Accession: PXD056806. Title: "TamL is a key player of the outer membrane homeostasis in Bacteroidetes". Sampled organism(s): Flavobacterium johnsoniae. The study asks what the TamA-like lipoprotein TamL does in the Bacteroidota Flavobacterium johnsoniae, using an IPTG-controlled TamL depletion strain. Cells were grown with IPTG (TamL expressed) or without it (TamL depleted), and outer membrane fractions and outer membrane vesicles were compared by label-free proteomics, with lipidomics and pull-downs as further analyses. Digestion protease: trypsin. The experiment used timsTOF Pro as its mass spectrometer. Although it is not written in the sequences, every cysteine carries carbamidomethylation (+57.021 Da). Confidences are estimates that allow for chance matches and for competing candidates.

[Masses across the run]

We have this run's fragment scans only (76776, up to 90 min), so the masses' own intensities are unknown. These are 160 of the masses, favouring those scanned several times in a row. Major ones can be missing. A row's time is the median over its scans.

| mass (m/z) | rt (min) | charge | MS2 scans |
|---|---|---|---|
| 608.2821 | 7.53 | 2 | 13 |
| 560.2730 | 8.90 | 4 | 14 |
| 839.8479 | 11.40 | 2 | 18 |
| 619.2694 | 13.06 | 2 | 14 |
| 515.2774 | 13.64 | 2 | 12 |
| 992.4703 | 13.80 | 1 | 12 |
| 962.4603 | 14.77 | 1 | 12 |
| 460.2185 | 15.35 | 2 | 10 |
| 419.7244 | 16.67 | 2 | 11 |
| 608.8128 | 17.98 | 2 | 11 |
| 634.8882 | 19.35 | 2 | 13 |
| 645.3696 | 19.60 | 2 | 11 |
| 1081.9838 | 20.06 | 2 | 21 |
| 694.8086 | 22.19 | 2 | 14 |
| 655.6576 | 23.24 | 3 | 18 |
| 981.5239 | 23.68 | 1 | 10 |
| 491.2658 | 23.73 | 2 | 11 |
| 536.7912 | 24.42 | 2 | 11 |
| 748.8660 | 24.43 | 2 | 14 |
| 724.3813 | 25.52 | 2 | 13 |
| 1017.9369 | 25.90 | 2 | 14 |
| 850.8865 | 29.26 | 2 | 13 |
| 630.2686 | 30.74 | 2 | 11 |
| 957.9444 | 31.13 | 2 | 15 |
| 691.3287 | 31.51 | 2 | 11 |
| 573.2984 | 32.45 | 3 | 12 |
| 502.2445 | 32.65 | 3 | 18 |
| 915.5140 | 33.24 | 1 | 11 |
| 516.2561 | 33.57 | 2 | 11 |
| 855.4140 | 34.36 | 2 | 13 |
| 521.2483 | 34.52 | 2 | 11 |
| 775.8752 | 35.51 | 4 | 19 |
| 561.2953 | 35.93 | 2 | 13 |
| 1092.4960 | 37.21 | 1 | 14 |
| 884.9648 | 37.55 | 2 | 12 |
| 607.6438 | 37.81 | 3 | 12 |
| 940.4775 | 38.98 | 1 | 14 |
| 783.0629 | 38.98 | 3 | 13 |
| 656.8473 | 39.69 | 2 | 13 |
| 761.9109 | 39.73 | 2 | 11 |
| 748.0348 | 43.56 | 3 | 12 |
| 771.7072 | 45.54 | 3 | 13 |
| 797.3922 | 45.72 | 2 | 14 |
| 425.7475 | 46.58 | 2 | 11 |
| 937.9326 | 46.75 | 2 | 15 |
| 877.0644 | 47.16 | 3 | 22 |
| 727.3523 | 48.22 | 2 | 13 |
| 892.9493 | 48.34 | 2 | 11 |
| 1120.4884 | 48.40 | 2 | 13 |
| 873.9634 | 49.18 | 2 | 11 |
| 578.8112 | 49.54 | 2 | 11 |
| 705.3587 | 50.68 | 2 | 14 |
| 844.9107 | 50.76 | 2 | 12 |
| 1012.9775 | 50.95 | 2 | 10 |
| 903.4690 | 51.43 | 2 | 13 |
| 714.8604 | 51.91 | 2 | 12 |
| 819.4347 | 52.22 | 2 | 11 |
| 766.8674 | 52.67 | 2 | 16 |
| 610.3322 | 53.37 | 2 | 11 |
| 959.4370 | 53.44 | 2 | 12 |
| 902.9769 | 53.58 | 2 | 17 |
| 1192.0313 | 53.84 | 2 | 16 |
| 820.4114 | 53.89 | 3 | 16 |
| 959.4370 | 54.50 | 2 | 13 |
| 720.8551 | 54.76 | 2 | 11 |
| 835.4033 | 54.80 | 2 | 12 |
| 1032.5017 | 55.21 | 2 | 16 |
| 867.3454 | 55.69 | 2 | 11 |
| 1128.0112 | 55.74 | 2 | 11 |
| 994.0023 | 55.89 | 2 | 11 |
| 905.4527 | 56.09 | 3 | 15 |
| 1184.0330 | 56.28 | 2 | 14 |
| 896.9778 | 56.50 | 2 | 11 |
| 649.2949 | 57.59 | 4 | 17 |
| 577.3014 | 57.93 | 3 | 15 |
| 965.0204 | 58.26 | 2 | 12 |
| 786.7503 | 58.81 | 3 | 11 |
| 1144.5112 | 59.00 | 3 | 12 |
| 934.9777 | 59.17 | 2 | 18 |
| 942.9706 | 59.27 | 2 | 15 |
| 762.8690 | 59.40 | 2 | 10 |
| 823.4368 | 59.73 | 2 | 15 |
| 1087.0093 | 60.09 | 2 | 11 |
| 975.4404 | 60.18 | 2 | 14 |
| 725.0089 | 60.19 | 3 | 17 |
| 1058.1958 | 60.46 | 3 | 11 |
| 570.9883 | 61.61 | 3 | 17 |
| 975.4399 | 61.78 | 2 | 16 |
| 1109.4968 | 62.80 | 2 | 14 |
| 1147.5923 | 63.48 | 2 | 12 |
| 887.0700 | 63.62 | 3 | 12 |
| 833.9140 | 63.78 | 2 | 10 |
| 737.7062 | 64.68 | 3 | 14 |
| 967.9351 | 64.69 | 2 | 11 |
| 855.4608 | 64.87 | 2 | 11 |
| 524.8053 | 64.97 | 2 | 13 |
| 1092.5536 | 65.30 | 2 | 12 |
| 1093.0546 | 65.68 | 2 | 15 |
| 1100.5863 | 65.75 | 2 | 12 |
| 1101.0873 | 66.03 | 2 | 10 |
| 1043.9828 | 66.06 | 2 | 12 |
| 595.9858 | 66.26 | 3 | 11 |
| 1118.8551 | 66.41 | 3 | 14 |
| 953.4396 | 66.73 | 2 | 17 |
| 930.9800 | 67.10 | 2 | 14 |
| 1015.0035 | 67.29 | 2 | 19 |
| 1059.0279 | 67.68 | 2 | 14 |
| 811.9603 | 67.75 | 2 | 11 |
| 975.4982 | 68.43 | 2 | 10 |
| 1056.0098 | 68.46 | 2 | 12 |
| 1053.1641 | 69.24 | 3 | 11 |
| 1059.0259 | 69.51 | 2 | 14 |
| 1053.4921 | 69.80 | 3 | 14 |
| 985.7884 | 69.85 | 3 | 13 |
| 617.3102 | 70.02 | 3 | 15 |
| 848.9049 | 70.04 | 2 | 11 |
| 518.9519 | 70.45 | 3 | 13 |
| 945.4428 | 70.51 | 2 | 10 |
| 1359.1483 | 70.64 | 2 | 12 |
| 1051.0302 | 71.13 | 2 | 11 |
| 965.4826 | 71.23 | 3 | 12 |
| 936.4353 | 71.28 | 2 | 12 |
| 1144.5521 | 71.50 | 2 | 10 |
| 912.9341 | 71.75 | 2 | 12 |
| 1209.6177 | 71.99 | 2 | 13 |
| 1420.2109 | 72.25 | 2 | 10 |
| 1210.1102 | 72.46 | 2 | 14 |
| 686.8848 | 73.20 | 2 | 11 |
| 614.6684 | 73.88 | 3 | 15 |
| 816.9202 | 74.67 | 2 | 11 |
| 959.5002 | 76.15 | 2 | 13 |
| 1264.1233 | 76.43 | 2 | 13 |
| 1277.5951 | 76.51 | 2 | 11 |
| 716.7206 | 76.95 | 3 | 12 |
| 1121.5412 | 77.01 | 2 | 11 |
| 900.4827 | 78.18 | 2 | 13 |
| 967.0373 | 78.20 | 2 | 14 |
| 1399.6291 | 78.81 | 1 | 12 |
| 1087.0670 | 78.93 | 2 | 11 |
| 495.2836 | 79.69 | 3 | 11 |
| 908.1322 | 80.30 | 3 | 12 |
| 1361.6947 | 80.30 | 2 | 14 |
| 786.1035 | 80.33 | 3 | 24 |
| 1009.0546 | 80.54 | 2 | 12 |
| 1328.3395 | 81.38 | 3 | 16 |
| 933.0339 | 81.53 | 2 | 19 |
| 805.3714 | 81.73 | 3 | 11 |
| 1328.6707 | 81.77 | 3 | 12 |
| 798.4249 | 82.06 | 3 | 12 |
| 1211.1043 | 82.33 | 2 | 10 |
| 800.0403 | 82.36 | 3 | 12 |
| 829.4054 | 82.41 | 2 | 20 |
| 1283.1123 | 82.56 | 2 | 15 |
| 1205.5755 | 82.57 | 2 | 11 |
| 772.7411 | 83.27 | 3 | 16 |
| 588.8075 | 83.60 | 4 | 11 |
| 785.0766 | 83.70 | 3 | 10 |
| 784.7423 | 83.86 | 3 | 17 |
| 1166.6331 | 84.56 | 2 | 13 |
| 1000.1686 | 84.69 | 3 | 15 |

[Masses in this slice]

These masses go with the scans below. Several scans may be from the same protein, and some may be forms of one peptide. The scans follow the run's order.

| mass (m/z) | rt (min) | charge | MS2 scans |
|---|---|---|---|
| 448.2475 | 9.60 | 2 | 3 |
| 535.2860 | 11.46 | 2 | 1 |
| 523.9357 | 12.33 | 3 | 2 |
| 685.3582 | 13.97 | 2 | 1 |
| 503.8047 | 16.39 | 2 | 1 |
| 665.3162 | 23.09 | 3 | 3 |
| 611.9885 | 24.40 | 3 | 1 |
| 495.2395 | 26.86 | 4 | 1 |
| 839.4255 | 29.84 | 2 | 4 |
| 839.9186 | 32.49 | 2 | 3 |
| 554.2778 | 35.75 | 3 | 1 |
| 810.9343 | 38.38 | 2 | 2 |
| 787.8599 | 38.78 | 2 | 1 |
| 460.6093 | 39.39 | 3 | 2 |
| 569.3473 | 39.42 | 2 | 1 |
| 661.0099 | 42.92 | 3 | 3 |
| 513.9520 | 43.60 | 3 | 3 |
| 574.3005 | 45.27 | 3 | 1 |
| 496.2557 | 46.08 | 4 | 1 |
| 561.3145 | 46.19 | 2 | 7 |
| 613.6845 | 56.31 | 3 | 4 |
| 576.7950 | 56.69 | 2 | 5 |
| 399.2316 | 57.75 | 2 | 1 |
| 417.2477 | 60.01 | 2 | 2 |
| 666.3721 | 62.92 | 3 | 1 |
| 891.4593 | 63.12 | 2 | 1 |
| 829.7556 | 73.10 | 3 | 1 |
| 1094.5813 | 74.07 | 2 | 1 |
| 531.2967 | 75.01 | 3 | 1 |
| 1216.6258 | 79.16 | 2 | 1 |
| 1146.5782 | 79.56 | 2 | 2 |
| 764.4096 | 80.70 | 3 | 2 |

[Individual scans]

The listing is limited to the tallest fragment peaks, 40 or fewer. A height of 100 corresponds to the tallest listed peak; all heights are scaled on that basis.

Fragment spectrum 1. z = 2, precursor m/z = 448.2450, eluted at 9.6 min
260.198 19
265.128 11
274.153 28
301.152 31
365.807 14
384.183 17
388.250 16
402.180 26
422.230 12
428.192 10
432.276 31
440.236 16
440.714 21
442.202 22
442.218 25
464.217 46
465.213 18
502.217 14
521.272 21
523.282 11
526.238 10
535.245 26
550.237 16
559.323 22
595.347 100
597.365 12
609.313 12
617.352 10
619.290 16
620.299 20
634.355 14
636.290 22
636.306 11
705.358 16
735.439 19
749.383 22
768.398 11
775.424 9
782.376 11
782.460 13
First choice: DGKYATIK (fairly high, 90%)
Peak labels: y2 260.198, y4 432.276, y5 595.347, b3 301.152, b4 464.217, b5 535.245, b6 636.306, b7 749.383

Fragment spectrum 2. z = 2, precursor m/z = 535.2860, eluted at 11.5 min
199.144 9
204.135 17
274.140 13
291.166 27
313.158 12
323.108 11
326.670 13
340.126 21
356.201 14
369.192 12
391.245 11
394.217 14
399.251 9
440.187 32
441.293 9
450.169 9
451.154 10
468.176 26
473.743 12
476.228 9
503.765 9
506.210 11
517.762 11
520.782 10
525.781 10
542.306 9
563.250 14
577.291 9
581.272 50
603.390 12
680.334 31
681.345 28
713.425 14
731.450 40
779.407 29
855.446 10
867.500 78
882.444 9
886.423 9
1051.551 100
First choice: SDHQLVVSGK (high, 99%)
Peak labels: y2 204.135, y3 291.166, y8 867.500, b3 340.126, b4 468.176, b5 581.272, b6 680.334, b7 779.407, y3-NH3 274.140, y7-NH3 713.425, b4-H2O 450.169, b4-NH3 451.154, b5-H2O 563.250, a4 440.187, int(VV) 199.144

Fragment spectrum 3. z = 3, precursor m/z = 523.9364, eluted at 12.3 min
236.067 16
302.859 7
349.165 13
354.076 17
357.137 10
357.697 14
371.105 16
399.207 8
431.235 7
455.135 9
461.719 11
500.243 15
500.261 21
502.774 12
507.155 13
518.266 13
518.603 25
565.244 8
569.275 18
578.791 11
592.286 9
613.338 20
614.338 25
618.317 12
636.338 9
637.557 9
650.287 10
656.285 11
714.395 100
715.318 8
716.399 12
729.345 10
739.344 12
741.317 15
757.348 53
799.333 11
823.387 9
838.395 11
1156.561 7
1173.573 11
First choice: KGNPGDSTVTLTHSR (high, 99%)
Peak labels: y3 399.207, y4 500.261, y5 613.338, y6 714.395, y6(2+) 357.697, y11 1173.573, b6 569.275, b8 757.348, y11-NH3 1156.561, y11-NH3(2+) 578.791, b8-H2O 739.344, b9-H2O 838.395, precursor-NH3(3+) 518.266, int(PGDS) 357.137

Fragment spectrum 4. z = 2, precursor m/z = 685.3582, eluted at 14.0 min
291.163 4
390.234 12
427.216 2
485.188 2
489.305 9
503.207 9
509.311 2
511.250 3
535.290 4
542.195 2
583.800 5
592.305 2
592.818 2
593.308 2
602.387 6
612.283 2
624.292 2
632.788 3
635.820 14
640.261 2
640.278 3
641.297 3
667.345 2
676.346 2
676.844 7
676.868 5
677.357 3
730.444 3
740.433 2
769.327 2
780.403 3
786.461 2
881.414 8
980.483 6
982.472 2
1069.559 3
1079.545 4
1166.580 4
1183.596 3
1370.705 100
Relative to scan 2, the neutral mass is about 300.14 Da heavier. Shared peaks include scan 2's y3. Shifted by that mass: that scan's b3 to 640.261 (b6 here), b5 to 881.414 (b8 here), b6 to 980.483 (b9 here), b7 to 1079.545 (b10 here).
First choice: VSNSDHQLVVSGK (high, 99%)
Peak labels: y3 291.163, y4 390.234, y5 489.305, y6 602.387, y7 730.444, y10 1069.559, y10(2+) 535.290, y11 1183.596, y11(2+) 592.305, y12(2+) 635.820, b5 503.207, b6 640.261, b8 881.414, b9 980.483, b10 1079.545, b11 1166.580, b11(2+) 583.800, precursor-H2O(2+) 676.346, precursor-NH3(2+) 676.844

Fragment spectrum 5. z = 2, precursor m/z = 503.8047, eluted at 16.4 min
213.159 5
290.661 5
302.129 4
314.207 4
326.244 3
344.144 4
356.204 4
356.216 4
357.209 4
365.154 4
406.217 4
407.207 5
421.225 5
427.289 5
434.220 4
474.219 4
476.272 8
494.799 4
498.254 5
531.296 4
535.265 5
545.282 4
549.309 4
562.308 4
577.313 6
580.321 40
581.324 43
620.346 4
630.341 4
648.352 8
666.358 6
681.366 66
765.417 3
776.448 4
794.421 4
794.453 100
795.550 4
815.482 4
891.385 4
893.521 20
First choice: IVLTPQHAK (high, 99%)
Peak labels: y5 580.321, y5(2+) 290.661, y6 681.366, y7 794.453, y8 893.521, b2 213.159, b3 326.244, b4 427.289, y7-H2O 776.448, precursor-H2O(2+) 494.799, int(VLT) 314.207

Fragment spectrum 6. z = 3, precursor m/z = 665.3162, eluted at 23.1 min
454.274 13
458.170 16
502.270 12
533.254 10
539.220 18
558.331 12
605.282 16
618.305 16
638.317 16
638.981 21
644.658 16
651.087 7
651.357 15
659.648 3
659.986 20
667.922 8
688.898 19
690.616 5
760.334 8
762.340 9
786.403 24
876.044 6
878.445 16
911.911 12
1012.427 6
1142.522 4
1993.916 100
First choice: TRPVAM(ox)NPVDHPMGGGEGR (low, 60%)
Peak labels: y8 760.334, y10 1012.427, b4 454.274, b7 786.403, precursor-NH3(3+) 659.648

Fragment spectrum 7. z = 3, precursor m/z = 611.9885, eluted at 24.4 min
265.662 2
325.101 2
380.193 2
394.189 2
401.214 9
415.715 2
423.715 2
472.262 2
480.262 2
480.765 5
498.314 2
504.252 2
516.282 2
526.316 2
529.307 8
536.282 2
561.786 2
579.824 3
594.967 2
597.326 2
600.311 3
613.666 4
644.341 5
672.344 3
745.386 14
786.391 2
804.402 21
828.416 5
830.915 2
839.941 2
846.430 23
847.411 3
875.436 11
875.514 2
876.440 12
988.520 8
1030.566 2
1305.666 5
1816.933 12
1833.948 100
First choice: RVVNGYDAITTDKPER (high, 99%)
Peak labels: y3 401.214, y4 529.307, y5 644.341, y6 745.386, y7 846.430, y7(2+) 423.715, y8(2+) 480.262, y9 1030.566, b5 526.316, b7 804.402, b8 875.436, b9 988.520, b12 1305.666, y7-H2O 828.416, y15-NH3(2+) 830.915, b6-NH3 672.344, b7-H2O 786.391, b7-NH3(2+) 394.189, b10-H2O(2+) 536.282, a5 498.314, precursor 1833.948, b8 M+1 876.440

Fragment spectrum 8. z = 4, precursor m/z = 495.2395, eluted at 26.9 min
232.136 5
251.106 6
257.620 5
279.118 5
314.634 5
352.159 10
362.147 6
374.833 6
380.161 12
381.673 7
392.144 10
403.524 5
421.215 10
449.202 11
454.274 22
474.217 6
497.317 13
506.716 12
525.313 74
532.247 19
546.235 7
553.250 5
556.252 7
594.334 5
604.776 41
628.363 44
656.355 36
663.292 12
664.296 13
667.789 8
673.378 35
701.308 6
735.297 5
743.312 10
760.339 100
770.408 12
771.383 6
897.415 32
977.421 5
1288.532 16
First choice: TRPVAMNPVDHPMGGGEGR (high, 99%)
Peak labels: y6 532.247, y7 663.292, y8 760.339, y9 897.415, y9(2+) 449.202, y10(2+) 506.716, y11(2+) 556.252, y12(2+) 604.776, y12(3+) 403.524, b4 454.274, b5 525.313, b6 656.355, b7 770.408, y6-H2O(2+) 257.620, y8-NH3 743.312, a5 497.317, a6 628.363, int(VDH) 352.159

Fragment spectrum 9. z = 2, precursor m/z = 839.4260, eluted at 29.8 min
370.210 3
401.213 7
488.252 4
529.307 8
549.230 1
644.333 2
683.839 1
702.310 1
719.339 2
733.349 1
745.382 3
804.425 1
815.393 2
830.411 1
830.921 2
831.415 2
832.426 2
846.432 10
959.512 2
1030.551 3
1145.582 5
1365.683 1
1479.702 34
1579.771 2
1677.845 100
Against scan 7, this peptide measures about 156.11 Da lighter. The peaks in common include scan 7's y3, y4, y5, y6, y7 and y9. Moved by the same mass: that scan's b5 to 370.210 (b4 here), b8 to 719.339 (b7 here), b9 to 832.426 (b8 here).
First choice: VVNGYDAITTDKPER (high, 99%)
Peak labels: y3 401.213, y4 529.307, y5 644.333, y6 745.382, y7 846.432, y8 959.512, y9 1030.551, y10 1145.582, y13 1479.702, b4 370.210, b7 719.339, b8 832.426, b7-NH3 702.310, b8-NH3 815.393, a8 804.425, precursor-H2O(2+) 830.411, precursor-NH3(2+) 830.921, precursor 1677.845

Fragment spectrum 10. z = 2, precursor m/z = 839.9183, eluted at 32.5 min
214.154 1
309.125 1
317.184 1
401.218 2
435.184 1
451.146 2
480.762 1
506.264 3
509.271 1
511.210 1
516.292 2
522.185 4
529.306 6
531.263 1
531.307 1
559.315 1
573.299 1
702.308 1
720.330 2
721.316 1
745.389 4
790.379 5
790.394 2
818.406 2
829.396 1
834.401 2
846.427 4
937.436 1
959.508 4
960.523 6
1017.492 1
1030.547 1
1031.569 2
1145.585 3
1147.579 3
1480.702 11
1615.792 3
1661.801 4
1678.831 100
Against scan 9, the neutral mass is about 0.98 Da heavier. Recurring here: that scan's y3, y4, y6, y7, y8, y9 and y10. Moved by the same mass: scan 9's b7 to 720.330, y13 to 1480.702.
First choice: VVN(deam)GYDAITTDKPER (fairly high, 95%)
Peak labels: y3 401.218, y4 529.306, y6 745.389, y7 846.427, y8 959.508, y9 1030.547, y10 1145.585, y10(2+) 573.299, y13 1480.702, y14(2+) 790.379, b7 720.330, y7-NH3 829.396, b7-H2O 702.308, b10-H2O 1017.492, precursor 1678.831, int(N(deam)GYD) 451.146

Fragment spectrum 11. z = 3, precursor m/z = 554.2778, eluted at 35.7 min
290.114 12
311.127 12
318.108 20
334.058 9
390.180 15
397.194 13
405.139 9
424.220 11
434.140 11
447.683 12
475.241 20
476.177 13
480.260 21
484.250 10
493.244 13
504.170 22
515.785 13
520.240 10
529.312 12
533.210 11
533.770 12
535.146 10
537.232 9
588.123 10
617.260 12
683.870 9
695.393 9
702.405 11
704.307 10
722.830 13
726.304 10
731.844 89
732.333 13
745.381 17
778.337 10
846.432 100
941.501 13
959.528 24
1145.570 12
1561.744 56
Against scan 9, the neutral mass is about 17.03 Da lighter. Shared peaks include scan 9's y4, y6, y7, y8 and y10.
First choice: VVN(-nh3)GYDAITTDKPER (medium, 70%)
Peak labels: y4 529.312, y6 745.381, y7 846.432, y8 959.528, y8(2+) 480.260, y9(2+) 515.785, y10 1145.570, y13(2+) 731.844, y14 1561.744, y8-H2O 941.501, y13-H2O(2+) 722.830, int(N(-nh3)GY) 318.108

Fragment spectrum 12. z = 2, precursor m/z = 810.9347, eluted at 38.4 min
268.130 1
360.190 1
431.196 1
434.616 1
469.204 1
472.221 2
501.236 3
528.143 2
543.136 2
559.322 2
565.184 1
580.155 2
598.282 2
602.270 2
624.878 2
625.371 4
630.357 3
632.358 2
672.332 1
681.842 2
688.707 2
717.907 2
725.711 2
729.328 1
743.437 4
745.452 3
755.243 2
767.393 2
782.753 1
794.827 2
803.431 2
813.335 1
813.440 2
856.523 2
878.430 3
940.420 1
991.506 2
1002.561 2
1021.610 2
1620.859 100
First choice: ADGEKTYIIAQNGLK (high, 99%)
Peak labels: y5 559.322, y6 630.357, y7 743.437, y8 856.523, y11(2+) 624.878, y13(2+) 717.907, b5 501.236, b6 602.270, b8 878.430, b9 991.506, y9-NH3 1002.561, b8-NH3(2+) 431.196, b13-H2O(2+) 672.332, precursor 1620.859

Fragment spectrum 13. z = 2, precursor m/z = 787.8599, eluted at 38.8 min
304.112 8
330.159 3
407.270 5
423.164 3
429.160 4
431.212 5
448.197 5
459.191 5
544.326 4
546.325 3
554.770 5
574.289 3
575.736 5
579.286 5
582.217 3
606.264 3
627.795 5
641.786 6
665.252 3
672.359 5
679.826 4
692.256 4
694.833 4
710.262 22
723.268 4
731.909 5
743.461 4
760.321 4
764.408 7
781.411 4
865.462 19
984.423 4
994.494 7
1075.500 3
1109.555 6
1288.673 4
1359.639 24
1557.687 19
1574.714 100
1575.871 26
First choice: ICEFCKNEFTAR (very low, 25%)
Peak labels: y7 865.462, b5 710.262, b5-H2O 692.256, precursor 1574.714

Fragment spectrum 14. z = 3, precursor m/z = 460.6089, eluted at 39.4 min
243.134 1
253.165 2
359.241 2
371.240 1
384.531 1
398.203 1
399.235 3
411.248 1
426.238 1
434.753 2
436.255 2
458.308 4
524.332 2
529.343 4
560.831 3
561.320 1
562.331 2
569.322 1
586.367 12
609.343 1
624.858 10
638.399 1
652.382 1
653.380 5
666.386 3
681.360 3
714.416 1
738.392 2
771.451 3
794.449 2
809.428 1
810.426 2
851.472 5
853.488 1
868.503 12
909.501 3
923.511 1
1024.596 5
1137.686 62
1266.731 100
First choice: IELRPGQGAVIAR (high, 99%)
Peak labels: y3 359.241, y4 458.308, y5 529.343, y6 586.367, y7 714.416, y8 771.451, y9 868.503, y9(2+) 434.753, y10 1024.596, y11 1137.686, y12 1266.731, b2 243.134, b6 666.386, b7 794.449, b8 851.472, b8(2+) 426.238, y11-NH3(2+) 560.831, y12-H2O(2+) 624.858, a6 638.399, int(ELR) 399.235

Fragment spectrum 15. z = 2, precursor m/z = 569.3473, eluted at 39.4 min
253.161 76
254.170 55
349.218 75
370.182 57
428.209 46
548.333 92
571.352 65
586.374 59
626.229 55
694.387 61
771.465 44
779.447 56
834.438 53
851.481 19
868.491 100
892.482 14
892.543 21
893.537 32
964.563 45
First choice: LRPGQGAVIAR (fairly high, 90%)
Peak labels: y6 586.374, y9 868.491, b8 779.447, b9 892.543, y9-NH3 851.481

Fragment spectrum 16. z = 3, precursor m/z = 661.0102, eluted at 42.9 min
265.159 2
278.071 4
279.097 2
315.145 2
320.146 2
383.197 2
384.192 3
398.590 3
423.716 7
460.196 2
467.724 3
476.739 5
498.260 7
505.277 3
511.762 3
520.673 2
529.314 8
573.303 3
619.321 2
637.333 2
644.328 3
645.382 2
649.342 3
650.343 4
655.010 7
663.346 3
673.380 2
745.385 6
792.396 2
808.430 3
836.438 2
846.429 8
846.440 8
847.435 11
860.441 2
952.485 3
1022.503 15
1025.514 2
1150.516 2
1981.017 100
Against scan 7, the neutral mass is about 147.07 Da heavier. The peaks in common include that scan's y4, y5, y6, y7 and y7(2+). Shifted by that mass: that scan's b5 to 673.380 (b6 here), b8 to 1022.503 (b9 here).
First choice: FRVVNGYDAITTDKPER (fairly high, 90%)
Peak labels: y4 529.314, y4(2+) 265.159, y5 644.328, y6 745.385, y7 846.429, y7(2+) 423.716, y10(2+) 573.303, b6 673.380, b7 836.438, b9 1022.503, b9(2+) 511.762, y3-H2O 383.197, y3-NH3 384.192, b8-NH3(2+) 467.724, a6 645.382, precursor-H2O(3+) 655.010, precursor 1981.017

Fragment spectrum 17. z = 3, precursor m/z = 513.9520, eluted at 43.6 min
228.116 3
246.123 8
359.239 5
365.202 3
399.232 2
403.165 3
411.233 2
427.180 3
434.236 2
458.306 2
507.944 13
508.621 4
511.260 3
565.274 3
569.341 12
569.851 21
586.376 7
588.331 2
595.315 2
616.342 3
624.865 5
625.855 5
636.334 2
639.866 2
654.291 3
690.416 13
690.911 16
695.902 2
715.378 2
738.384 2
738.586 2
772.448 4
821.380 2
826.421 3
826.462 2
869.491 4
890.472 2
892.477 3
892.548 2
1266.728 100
Relative to scan 14, the neutral mass is about 160.03 Da heavier. Shared peaks include that scan's y3, y4, y6 and y12. Moved by the same mass: scan 14's b2 to 403.165 (b3 here), b6 to 826.421 (b7 here).
First choice: CIELRPGQGAVIAR (high, 99%)
Peak labels: y3 359.239, y4 458.306, y6 586.376, y11(2+) 569.341, y12 1266.728, y13(2+) 690.416, b3 403.165, b7 826.421, y12-H2O(2+) 624.865, a2 246.123, precursor-H2O(3+) 507.944, int(ELR) 399.232, y13(2+) M+1 690.911

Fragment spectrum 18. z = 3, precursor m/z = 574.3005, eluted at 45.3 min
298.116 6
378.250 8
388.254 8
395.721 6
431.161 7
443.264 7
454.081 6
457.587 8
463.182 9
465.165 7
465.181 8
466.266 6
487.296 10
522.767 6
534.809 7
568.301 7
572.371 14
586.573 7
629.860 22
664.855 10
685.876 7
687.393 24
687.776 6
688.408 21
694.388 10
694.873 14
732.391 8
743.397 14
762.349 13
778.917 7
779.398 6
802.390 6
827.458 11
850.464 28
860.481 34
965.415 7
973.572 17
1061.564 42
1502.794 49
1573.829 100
First choice: FADEWVLKDKENVK (high, 99%)
Peak labels: y6 732.391, y7 860.481, y8 973.572, y8(2+) 487.296, y10(2+) 629.860, y11(2+) 694.388, y12 1502.794, y13 1573.829, b4 463.182, y11-NH3(2+) 685.876, y12-NH3(2+) 743.397, b13-NH3(2+) 779.398, precursor-H2O(3+) 568.301, int(DEW) 431.161

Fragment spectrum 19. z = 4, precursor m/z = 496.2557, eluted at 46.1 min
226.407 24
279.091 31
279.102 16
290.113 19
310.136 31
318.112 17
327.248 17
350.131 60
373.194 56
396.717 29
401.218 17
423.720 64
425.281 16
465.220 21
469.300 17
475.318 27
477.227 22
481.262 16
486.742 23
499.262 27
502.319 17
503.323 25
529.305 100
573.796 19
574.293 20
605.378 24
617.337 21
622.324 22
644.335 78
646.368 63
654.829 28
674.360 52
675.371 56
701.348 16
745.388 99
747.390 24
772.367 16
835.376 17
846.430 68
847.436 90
Relative to scan 16, this peptide measures about 0.98 Da heavier. The peaks in common include that scan's y4, y5, y6, y7 and y7(2+). Moved by the same mass: scan 16's b6 to 674.360.
First choice: FRVVN(deam)GYDAITTDKPER (high, 98%)
Peak labels: y3 401.218, y4 529.305, y5 644.335, y6 745.388, y6(2+) 373.194, y7 846.430, y7(2+) 423.720, y11(2+) 654.829, b4 502.319, b5 617.337, b6 674.360, a6 646.368, int(YDA) 350.131

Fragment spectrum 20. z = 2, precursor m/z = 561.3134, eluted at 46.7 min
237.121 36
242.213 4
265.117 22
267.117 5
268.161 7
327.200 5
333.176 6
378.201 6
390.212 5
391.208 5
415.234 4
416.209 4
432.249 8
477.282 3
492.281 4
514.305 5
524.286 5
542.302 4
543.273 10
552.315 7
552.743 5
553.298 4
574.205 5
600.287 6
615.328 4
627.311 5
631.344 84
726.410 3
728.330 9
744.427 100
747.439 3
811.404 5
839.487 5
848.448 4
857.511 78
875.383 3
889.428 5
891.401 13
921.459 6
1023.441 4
First choice: TYIIAQN(deam)GLK (medium, 75%)
Peak labels: y4 432.249, y6 631.344, y7 744.427, y8 857.511, b2 265.117, b3 378.201, y5-NH3 543.273, a2 237.121, precursor-H2O(2+) 552.315

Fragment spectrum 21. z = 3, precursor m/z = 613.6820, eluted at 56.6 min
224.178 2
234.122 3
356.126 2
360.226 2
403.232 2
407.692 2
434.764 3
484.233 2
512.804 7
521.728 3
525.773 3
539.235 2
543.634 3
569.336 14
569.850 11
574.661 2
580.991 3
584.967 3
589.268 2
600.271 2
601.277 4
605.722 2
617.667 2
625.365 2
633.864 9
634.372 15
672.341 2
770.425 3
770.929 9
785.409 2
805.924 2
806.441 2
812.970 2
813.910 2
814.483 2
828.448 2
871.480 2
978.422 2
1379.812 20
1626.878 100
First choice: VISCIELRPGQGAVIAR (fairly high, 85%)
Peak labels: y10(2+) 512.804, y12(2+) 633.864, y13 1379.812, y14(2+) 770.425, y15 1626.878

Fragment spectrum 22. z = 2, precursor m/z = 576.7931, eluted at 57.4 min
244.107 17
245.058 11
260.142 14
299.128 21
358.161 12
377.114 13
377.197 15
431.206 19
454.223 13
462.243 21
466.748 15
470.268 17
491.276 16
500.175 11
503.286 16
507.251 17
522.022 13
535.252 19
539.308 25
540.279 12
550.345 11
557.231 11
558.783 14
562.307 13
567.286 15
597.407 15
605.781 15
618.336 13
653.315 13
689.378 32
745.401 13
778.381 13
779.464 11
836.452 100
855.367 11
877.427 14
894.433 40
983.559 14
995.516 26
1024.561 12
First choice: SAGTFAQLMAR (fairly high, 90%)
Peak labels: y3 377.197, y5 618.336, y6 689.378, y7 836.452, b6 535.252

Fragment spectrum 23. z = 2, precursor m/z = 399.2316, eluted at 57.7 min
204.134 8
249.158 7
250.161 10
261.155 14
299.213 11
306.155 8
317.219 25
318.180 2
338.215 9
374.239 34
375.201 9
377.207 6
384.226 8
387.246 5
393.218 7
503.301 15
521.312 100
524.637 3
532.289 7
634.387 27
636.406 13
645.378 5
First choice: IFGYGLK (medium, 80%)
Peak labels: y3 317.219, b2 261.155, b3 318.180

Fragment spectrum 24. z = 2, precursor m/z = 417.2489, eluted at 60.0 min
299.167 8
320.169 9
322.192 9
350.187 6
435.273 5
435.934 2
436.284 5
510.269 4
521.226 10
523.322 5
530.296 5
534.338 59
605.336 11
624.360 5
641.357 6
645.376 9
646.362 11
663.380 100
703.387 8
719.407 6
First choice: GIEVIFR (high, 99%)
Peak labels: y2 322.192, y3 435.273, y4 534.338, y5 663.380, y5-H2O 645.376, y5-NH3 646.362, b6-H2O 641.357

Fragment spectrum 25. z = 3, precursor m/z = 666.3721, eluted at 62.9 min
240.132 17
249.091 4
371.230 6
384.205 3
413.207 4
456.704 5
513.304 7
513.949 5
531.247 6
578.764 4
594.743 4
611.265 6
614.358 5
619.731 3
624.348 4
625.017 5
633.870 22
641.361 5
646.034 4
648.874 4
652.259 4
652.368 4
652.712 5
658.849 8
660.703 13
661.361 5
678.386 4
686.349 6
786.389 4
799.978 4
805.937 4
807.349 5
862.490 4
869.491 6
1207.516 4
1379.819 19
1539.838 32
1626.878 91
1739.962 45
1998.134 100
Relative to scan 21, this peptide measures about 158.07 Da heavier. Recurring here: scan 21's y12(2+), y13 and y15.
First choice: GTVISCIELRPGQGAVIAR (low, 60%)
Peak labels: y12(2+) 633.870, y13 1379.819, y14 1539.838, y15 1626.878, y16 1739.962, b4 371.230, b3-H2O 240.132

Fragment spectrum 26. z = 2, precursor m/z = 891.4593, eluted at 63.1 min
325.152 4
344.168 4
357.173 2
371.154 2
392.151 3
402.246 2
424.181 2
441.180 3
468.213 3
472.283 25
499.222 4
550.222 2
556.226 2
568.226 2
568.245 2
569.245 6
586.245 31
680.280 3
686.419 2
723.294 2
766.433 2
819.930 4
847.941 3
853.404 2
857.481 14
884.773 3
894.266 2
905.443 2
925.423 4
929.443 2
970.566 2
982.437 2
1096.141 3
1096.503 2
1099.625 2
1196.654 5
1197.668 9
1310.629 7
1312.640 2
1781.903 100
First choice: SGPESQPEIGNTLPLSR (high, 99%)
Peak labels: y4 472.283, y6 686.419, y8 857.481, y9 970.566, y10 1099.625, y11 1196.654, y16(2+) 847.941, b4 371.154, b6 586.245, b9 925.423, b10 982.437, b11 1096.503, b13 1310.629, b6-H2O 568.245, precursor 1781.903

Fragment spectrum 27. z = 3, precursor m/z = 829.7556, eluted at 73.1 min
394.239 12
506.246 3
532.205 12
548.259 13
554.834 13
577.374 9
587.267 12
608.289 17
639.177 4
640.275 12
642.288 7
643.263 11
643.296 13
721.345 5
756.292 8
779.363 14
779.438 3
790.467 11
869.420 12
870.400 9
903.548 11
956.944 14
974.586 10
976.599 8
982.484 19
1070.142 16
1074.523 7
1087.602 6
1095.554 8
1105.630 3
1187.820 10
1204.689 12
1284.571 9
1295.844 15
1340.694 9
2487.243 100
First choice: NNFEHNLIEGDVMALDVTSLKK (fairly high, 90%)
Peak labels: y7 790.467, y8 903.548, y9 974.586, y10 1105.630, y11 1204.689, b6 756.292, b8 982.484, b11(2+) 642.288, y10-H2O 1087.602, precursor 2487.243

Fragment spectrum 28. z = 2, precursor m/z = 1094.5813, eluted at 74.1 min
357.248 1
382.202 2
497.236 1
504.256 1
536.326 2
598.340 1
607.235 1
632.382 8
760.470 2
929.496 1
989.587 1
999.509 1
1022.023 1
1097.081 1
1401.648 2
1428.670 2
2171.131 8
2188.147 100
First choice: ALSISENEIENEVKPFIQK (low, 60%)
Peak labels: y5 632.382, y6 760.470, b13 1428.670, precursor 2188.147

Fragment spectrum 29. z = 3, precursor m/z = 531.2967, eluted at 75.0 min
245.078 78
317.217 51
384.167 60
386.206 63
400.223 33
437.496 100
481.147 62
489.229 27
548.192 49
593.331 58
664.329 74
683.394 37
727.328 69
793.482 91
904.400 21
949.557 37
First choice: NVVSAGDVGYLISGIK (fairly high, 90%)
Peak labels: y3 317.217, y7 793.482, y9 949.557, b4 400.223

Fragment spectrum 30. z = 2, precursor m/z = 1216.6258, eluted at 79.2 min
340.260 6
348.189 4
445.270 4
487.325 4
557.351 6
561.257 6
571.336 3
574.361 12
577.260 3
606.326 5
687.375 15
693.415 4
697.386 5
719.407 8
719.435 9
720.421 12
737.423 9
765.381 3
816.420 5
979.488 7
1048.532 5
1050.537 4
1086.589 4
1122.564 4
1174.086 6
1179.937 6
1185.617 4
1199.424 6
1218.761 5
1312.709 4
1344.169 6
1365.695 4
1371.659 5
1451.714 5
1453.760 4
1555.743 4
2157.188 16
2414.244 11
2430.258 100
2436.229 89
First choice: IIIFSYPTQTFAAYENGELVR (fairly high, 90%)
Peak labels: y6 687.375, y7 816.420, y8 979.488, y9 1050.537, b3 340.260, b4 487.325, b5 574.361, b6 737.423, b13 1453.760, b6-H2O 719.407, b12-NH3 1365.695

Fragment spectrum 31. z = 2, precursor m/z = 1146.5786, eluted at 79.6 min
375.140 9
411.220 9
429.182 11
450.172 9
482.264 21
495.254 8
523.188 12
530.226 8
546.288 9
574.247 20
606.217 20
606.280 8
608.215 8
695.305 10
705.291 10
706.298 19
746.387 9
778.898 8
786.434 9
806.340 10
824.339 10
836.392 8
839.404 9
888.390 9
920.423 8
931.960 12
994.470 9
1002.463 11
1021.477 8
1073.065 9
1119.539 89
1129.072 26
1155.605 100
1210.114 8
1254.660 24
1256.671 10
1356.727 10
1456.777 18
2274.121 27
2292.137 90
First choice: EFDMTVITTVPNVSYLAYTK (fairly high, 90%)
Peak labels: y3 411.220, y4 482.264, y10 1155.605, y11 1254.660, y13 1456.777, b4 523.188, b7 836.392, y19-H2O(2+) 1073.065, b5-H2O 606.217, b6-H2O 705.291, b10-H2O 1119.539

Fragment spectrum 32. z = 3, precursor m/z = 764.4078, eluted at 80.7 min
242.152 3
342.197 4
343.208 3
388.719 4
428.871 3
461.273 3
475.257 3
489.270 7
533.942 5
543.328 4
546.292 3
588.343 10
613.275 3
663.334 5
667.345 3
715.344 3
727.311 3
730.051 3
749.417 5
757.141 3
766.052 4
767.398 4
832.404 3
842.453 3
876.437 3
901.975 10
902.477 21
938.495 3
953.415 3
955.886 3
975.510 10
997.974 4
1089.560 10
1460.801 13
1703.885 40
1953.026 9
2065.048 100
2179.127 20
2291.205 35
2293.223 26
First choice: ILDFVDEMRPNVIFLENVK (fairly high, 90%)
Peak labels: y6 749.417, y14 1703.885, y16(2+) 975.510, y17 2065.048, y18(2+) 1089.560, b3 342.197, b4 489.270, b5 588.343, b7 832.404, b15(2+) 901.975, a4 461.273, precursor 2291.205, int(LDFV) 475.257, b15(2+) M+1 902.477

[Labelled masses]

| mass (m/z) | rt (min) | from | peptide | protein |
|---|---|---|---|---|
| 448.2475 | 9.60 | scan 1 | DGKYATIK | rplB |
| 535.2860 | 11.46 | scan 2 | SDHQLVVSGK | rplB |
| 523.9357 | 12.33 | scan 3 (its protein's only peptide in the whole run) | KGNPGDSTVTLTHSR | folD (rests on one peptide) |
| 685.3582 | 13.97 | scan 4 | VSNSDHQLVVSGK | rplB |
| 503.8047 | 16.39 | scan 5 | IVLTPQHAK | DUF3467 domain-containing protein (A0A1J7BTU2) |
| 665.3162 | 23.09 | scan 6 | TRPVAM(ox)NPVDHPMGGGEGR (uncertain) | rplB, if the peptide is right |
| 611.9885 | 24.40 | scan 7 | RVVNGYDAITTDKPER | rplB |
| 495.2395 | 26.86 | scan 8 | TRPVAMNPVDHPMGGGEGR | rplB |
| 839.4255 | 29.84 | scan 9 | VVNGYDAITTDKPER | rplB |
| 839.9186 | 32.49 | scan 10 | VVN(deam)GYDAITTDKPER | rplB |
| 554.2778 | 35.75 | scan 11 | VVN(-nh3)GYDAITTDKPER (uncertain) | rplB, if the peptide is right |
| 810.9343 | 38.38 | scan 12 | ADGEKTYIIAQNGLK | rplB |
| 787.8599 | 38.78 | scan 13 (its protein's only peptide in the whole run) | ICEFCKNEFTAR (only a guess) | DNA binding domain-containing protein, excisionase family (A0A1M5W0A6), if the peptide is right (rests on one peptide) |
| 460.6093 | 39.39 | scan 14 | IELRPGQGAVIAR | rplB |
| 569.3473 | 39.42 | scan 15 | LRPGQGAVIAR | rplB |
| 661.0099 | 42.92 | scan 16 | FRVVNGYDAITTDKPER | rplB |
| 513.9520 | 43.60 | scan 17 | CIELRPGQGAVIAR | rplB |
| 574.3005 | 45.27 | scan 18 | FADEWVLKDKENVK | Hypothetical lipoprotein (A5FHS8) |
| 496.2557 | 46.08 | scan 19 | FRVVN(deam)GYDAITTDKPER | rplB |
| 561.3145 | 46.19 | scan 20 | TYIIAQN(deam)GLK (uncertain) | rplB, if the peptide is right |
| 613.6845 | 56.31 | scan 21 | VISCIELRPGQGAVIAR | rplB |
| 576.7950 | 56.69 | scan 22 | SAGTFAQLMAR | rplB |
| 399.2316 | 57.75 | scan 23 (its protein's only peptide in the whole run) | IFGYGLK (uncertain) | DUF4260 family protein (A0A1M5GUK5), if the peptide is right (rests on one peptide) |
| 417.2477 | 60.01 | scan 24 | GIEVIFR | lepA |
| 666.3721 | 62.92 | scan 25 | GTVISCIELRPGQGAVIAR (uncertain) | rplB, if the peptide is right |
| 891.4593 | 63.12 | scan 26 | SGPESQPEIGNTLPLSR | rplB |
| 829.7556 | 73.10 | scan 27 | NNFEHNLIEGDVMALDVTSLKK | Cytosine-specific methyltransferase (A5FM76) |
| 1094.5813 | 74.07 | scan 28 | ALSISENEIENEVKPFIQK (uncertain) | Hypothetical lipoprotein (A5FHS8), if the peptide is right |
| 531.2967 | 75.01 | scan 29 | NVVSAGDVGYLISGIK | lepA |
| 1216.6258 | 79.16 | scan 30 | IIIFSYPTQTFAAYENGELVR | Hypothetical lipoprotein (A5FHS8) |
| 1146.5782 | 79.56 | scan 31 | EFDMTVITTVPNVSYLAYTK | lepA |
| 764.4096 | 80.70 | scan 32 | ILDFVDEMRPNVIFLENVK | Cytosine-specific methyltransferase (A5FM76) |

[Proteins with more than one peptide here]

- Scans 1, 2, 4, 7, 8, 9, 10, 12, 14, 15, 16, 17, 19, 21, 22 and 26: 14 peptides of Large ribosomal subunit protein uL2 (rplB, A5FMZ7). These scans cover residues 15-31, 97-111, 118-134, 140-175, 195-207 and 220-238 of its 274 residues. Scans 6, 11, 20 and 25 may belong here too.
- Scans 18 and 30: 2 peptides of Hypothetical lipoprotein (Fjoh_2219, A5FHS8). These scans cover residues 122-142 and 221-234 of its 298 residues. Scan 28 may belong here too.
- Scans 24, 29 and 31: 3 peptides of Elongation factor 4 (lepA, A5FLU8). These scans cover residues 204-210, 247-262 and 357-376 of its 598 residues.
- Scans 27 and 32: 2 peptides of Cytosine-specific methyltransferase (Fjoh_0652, A5FM76). These scans cover residues 42-63 and 96-114 of its 329 residues.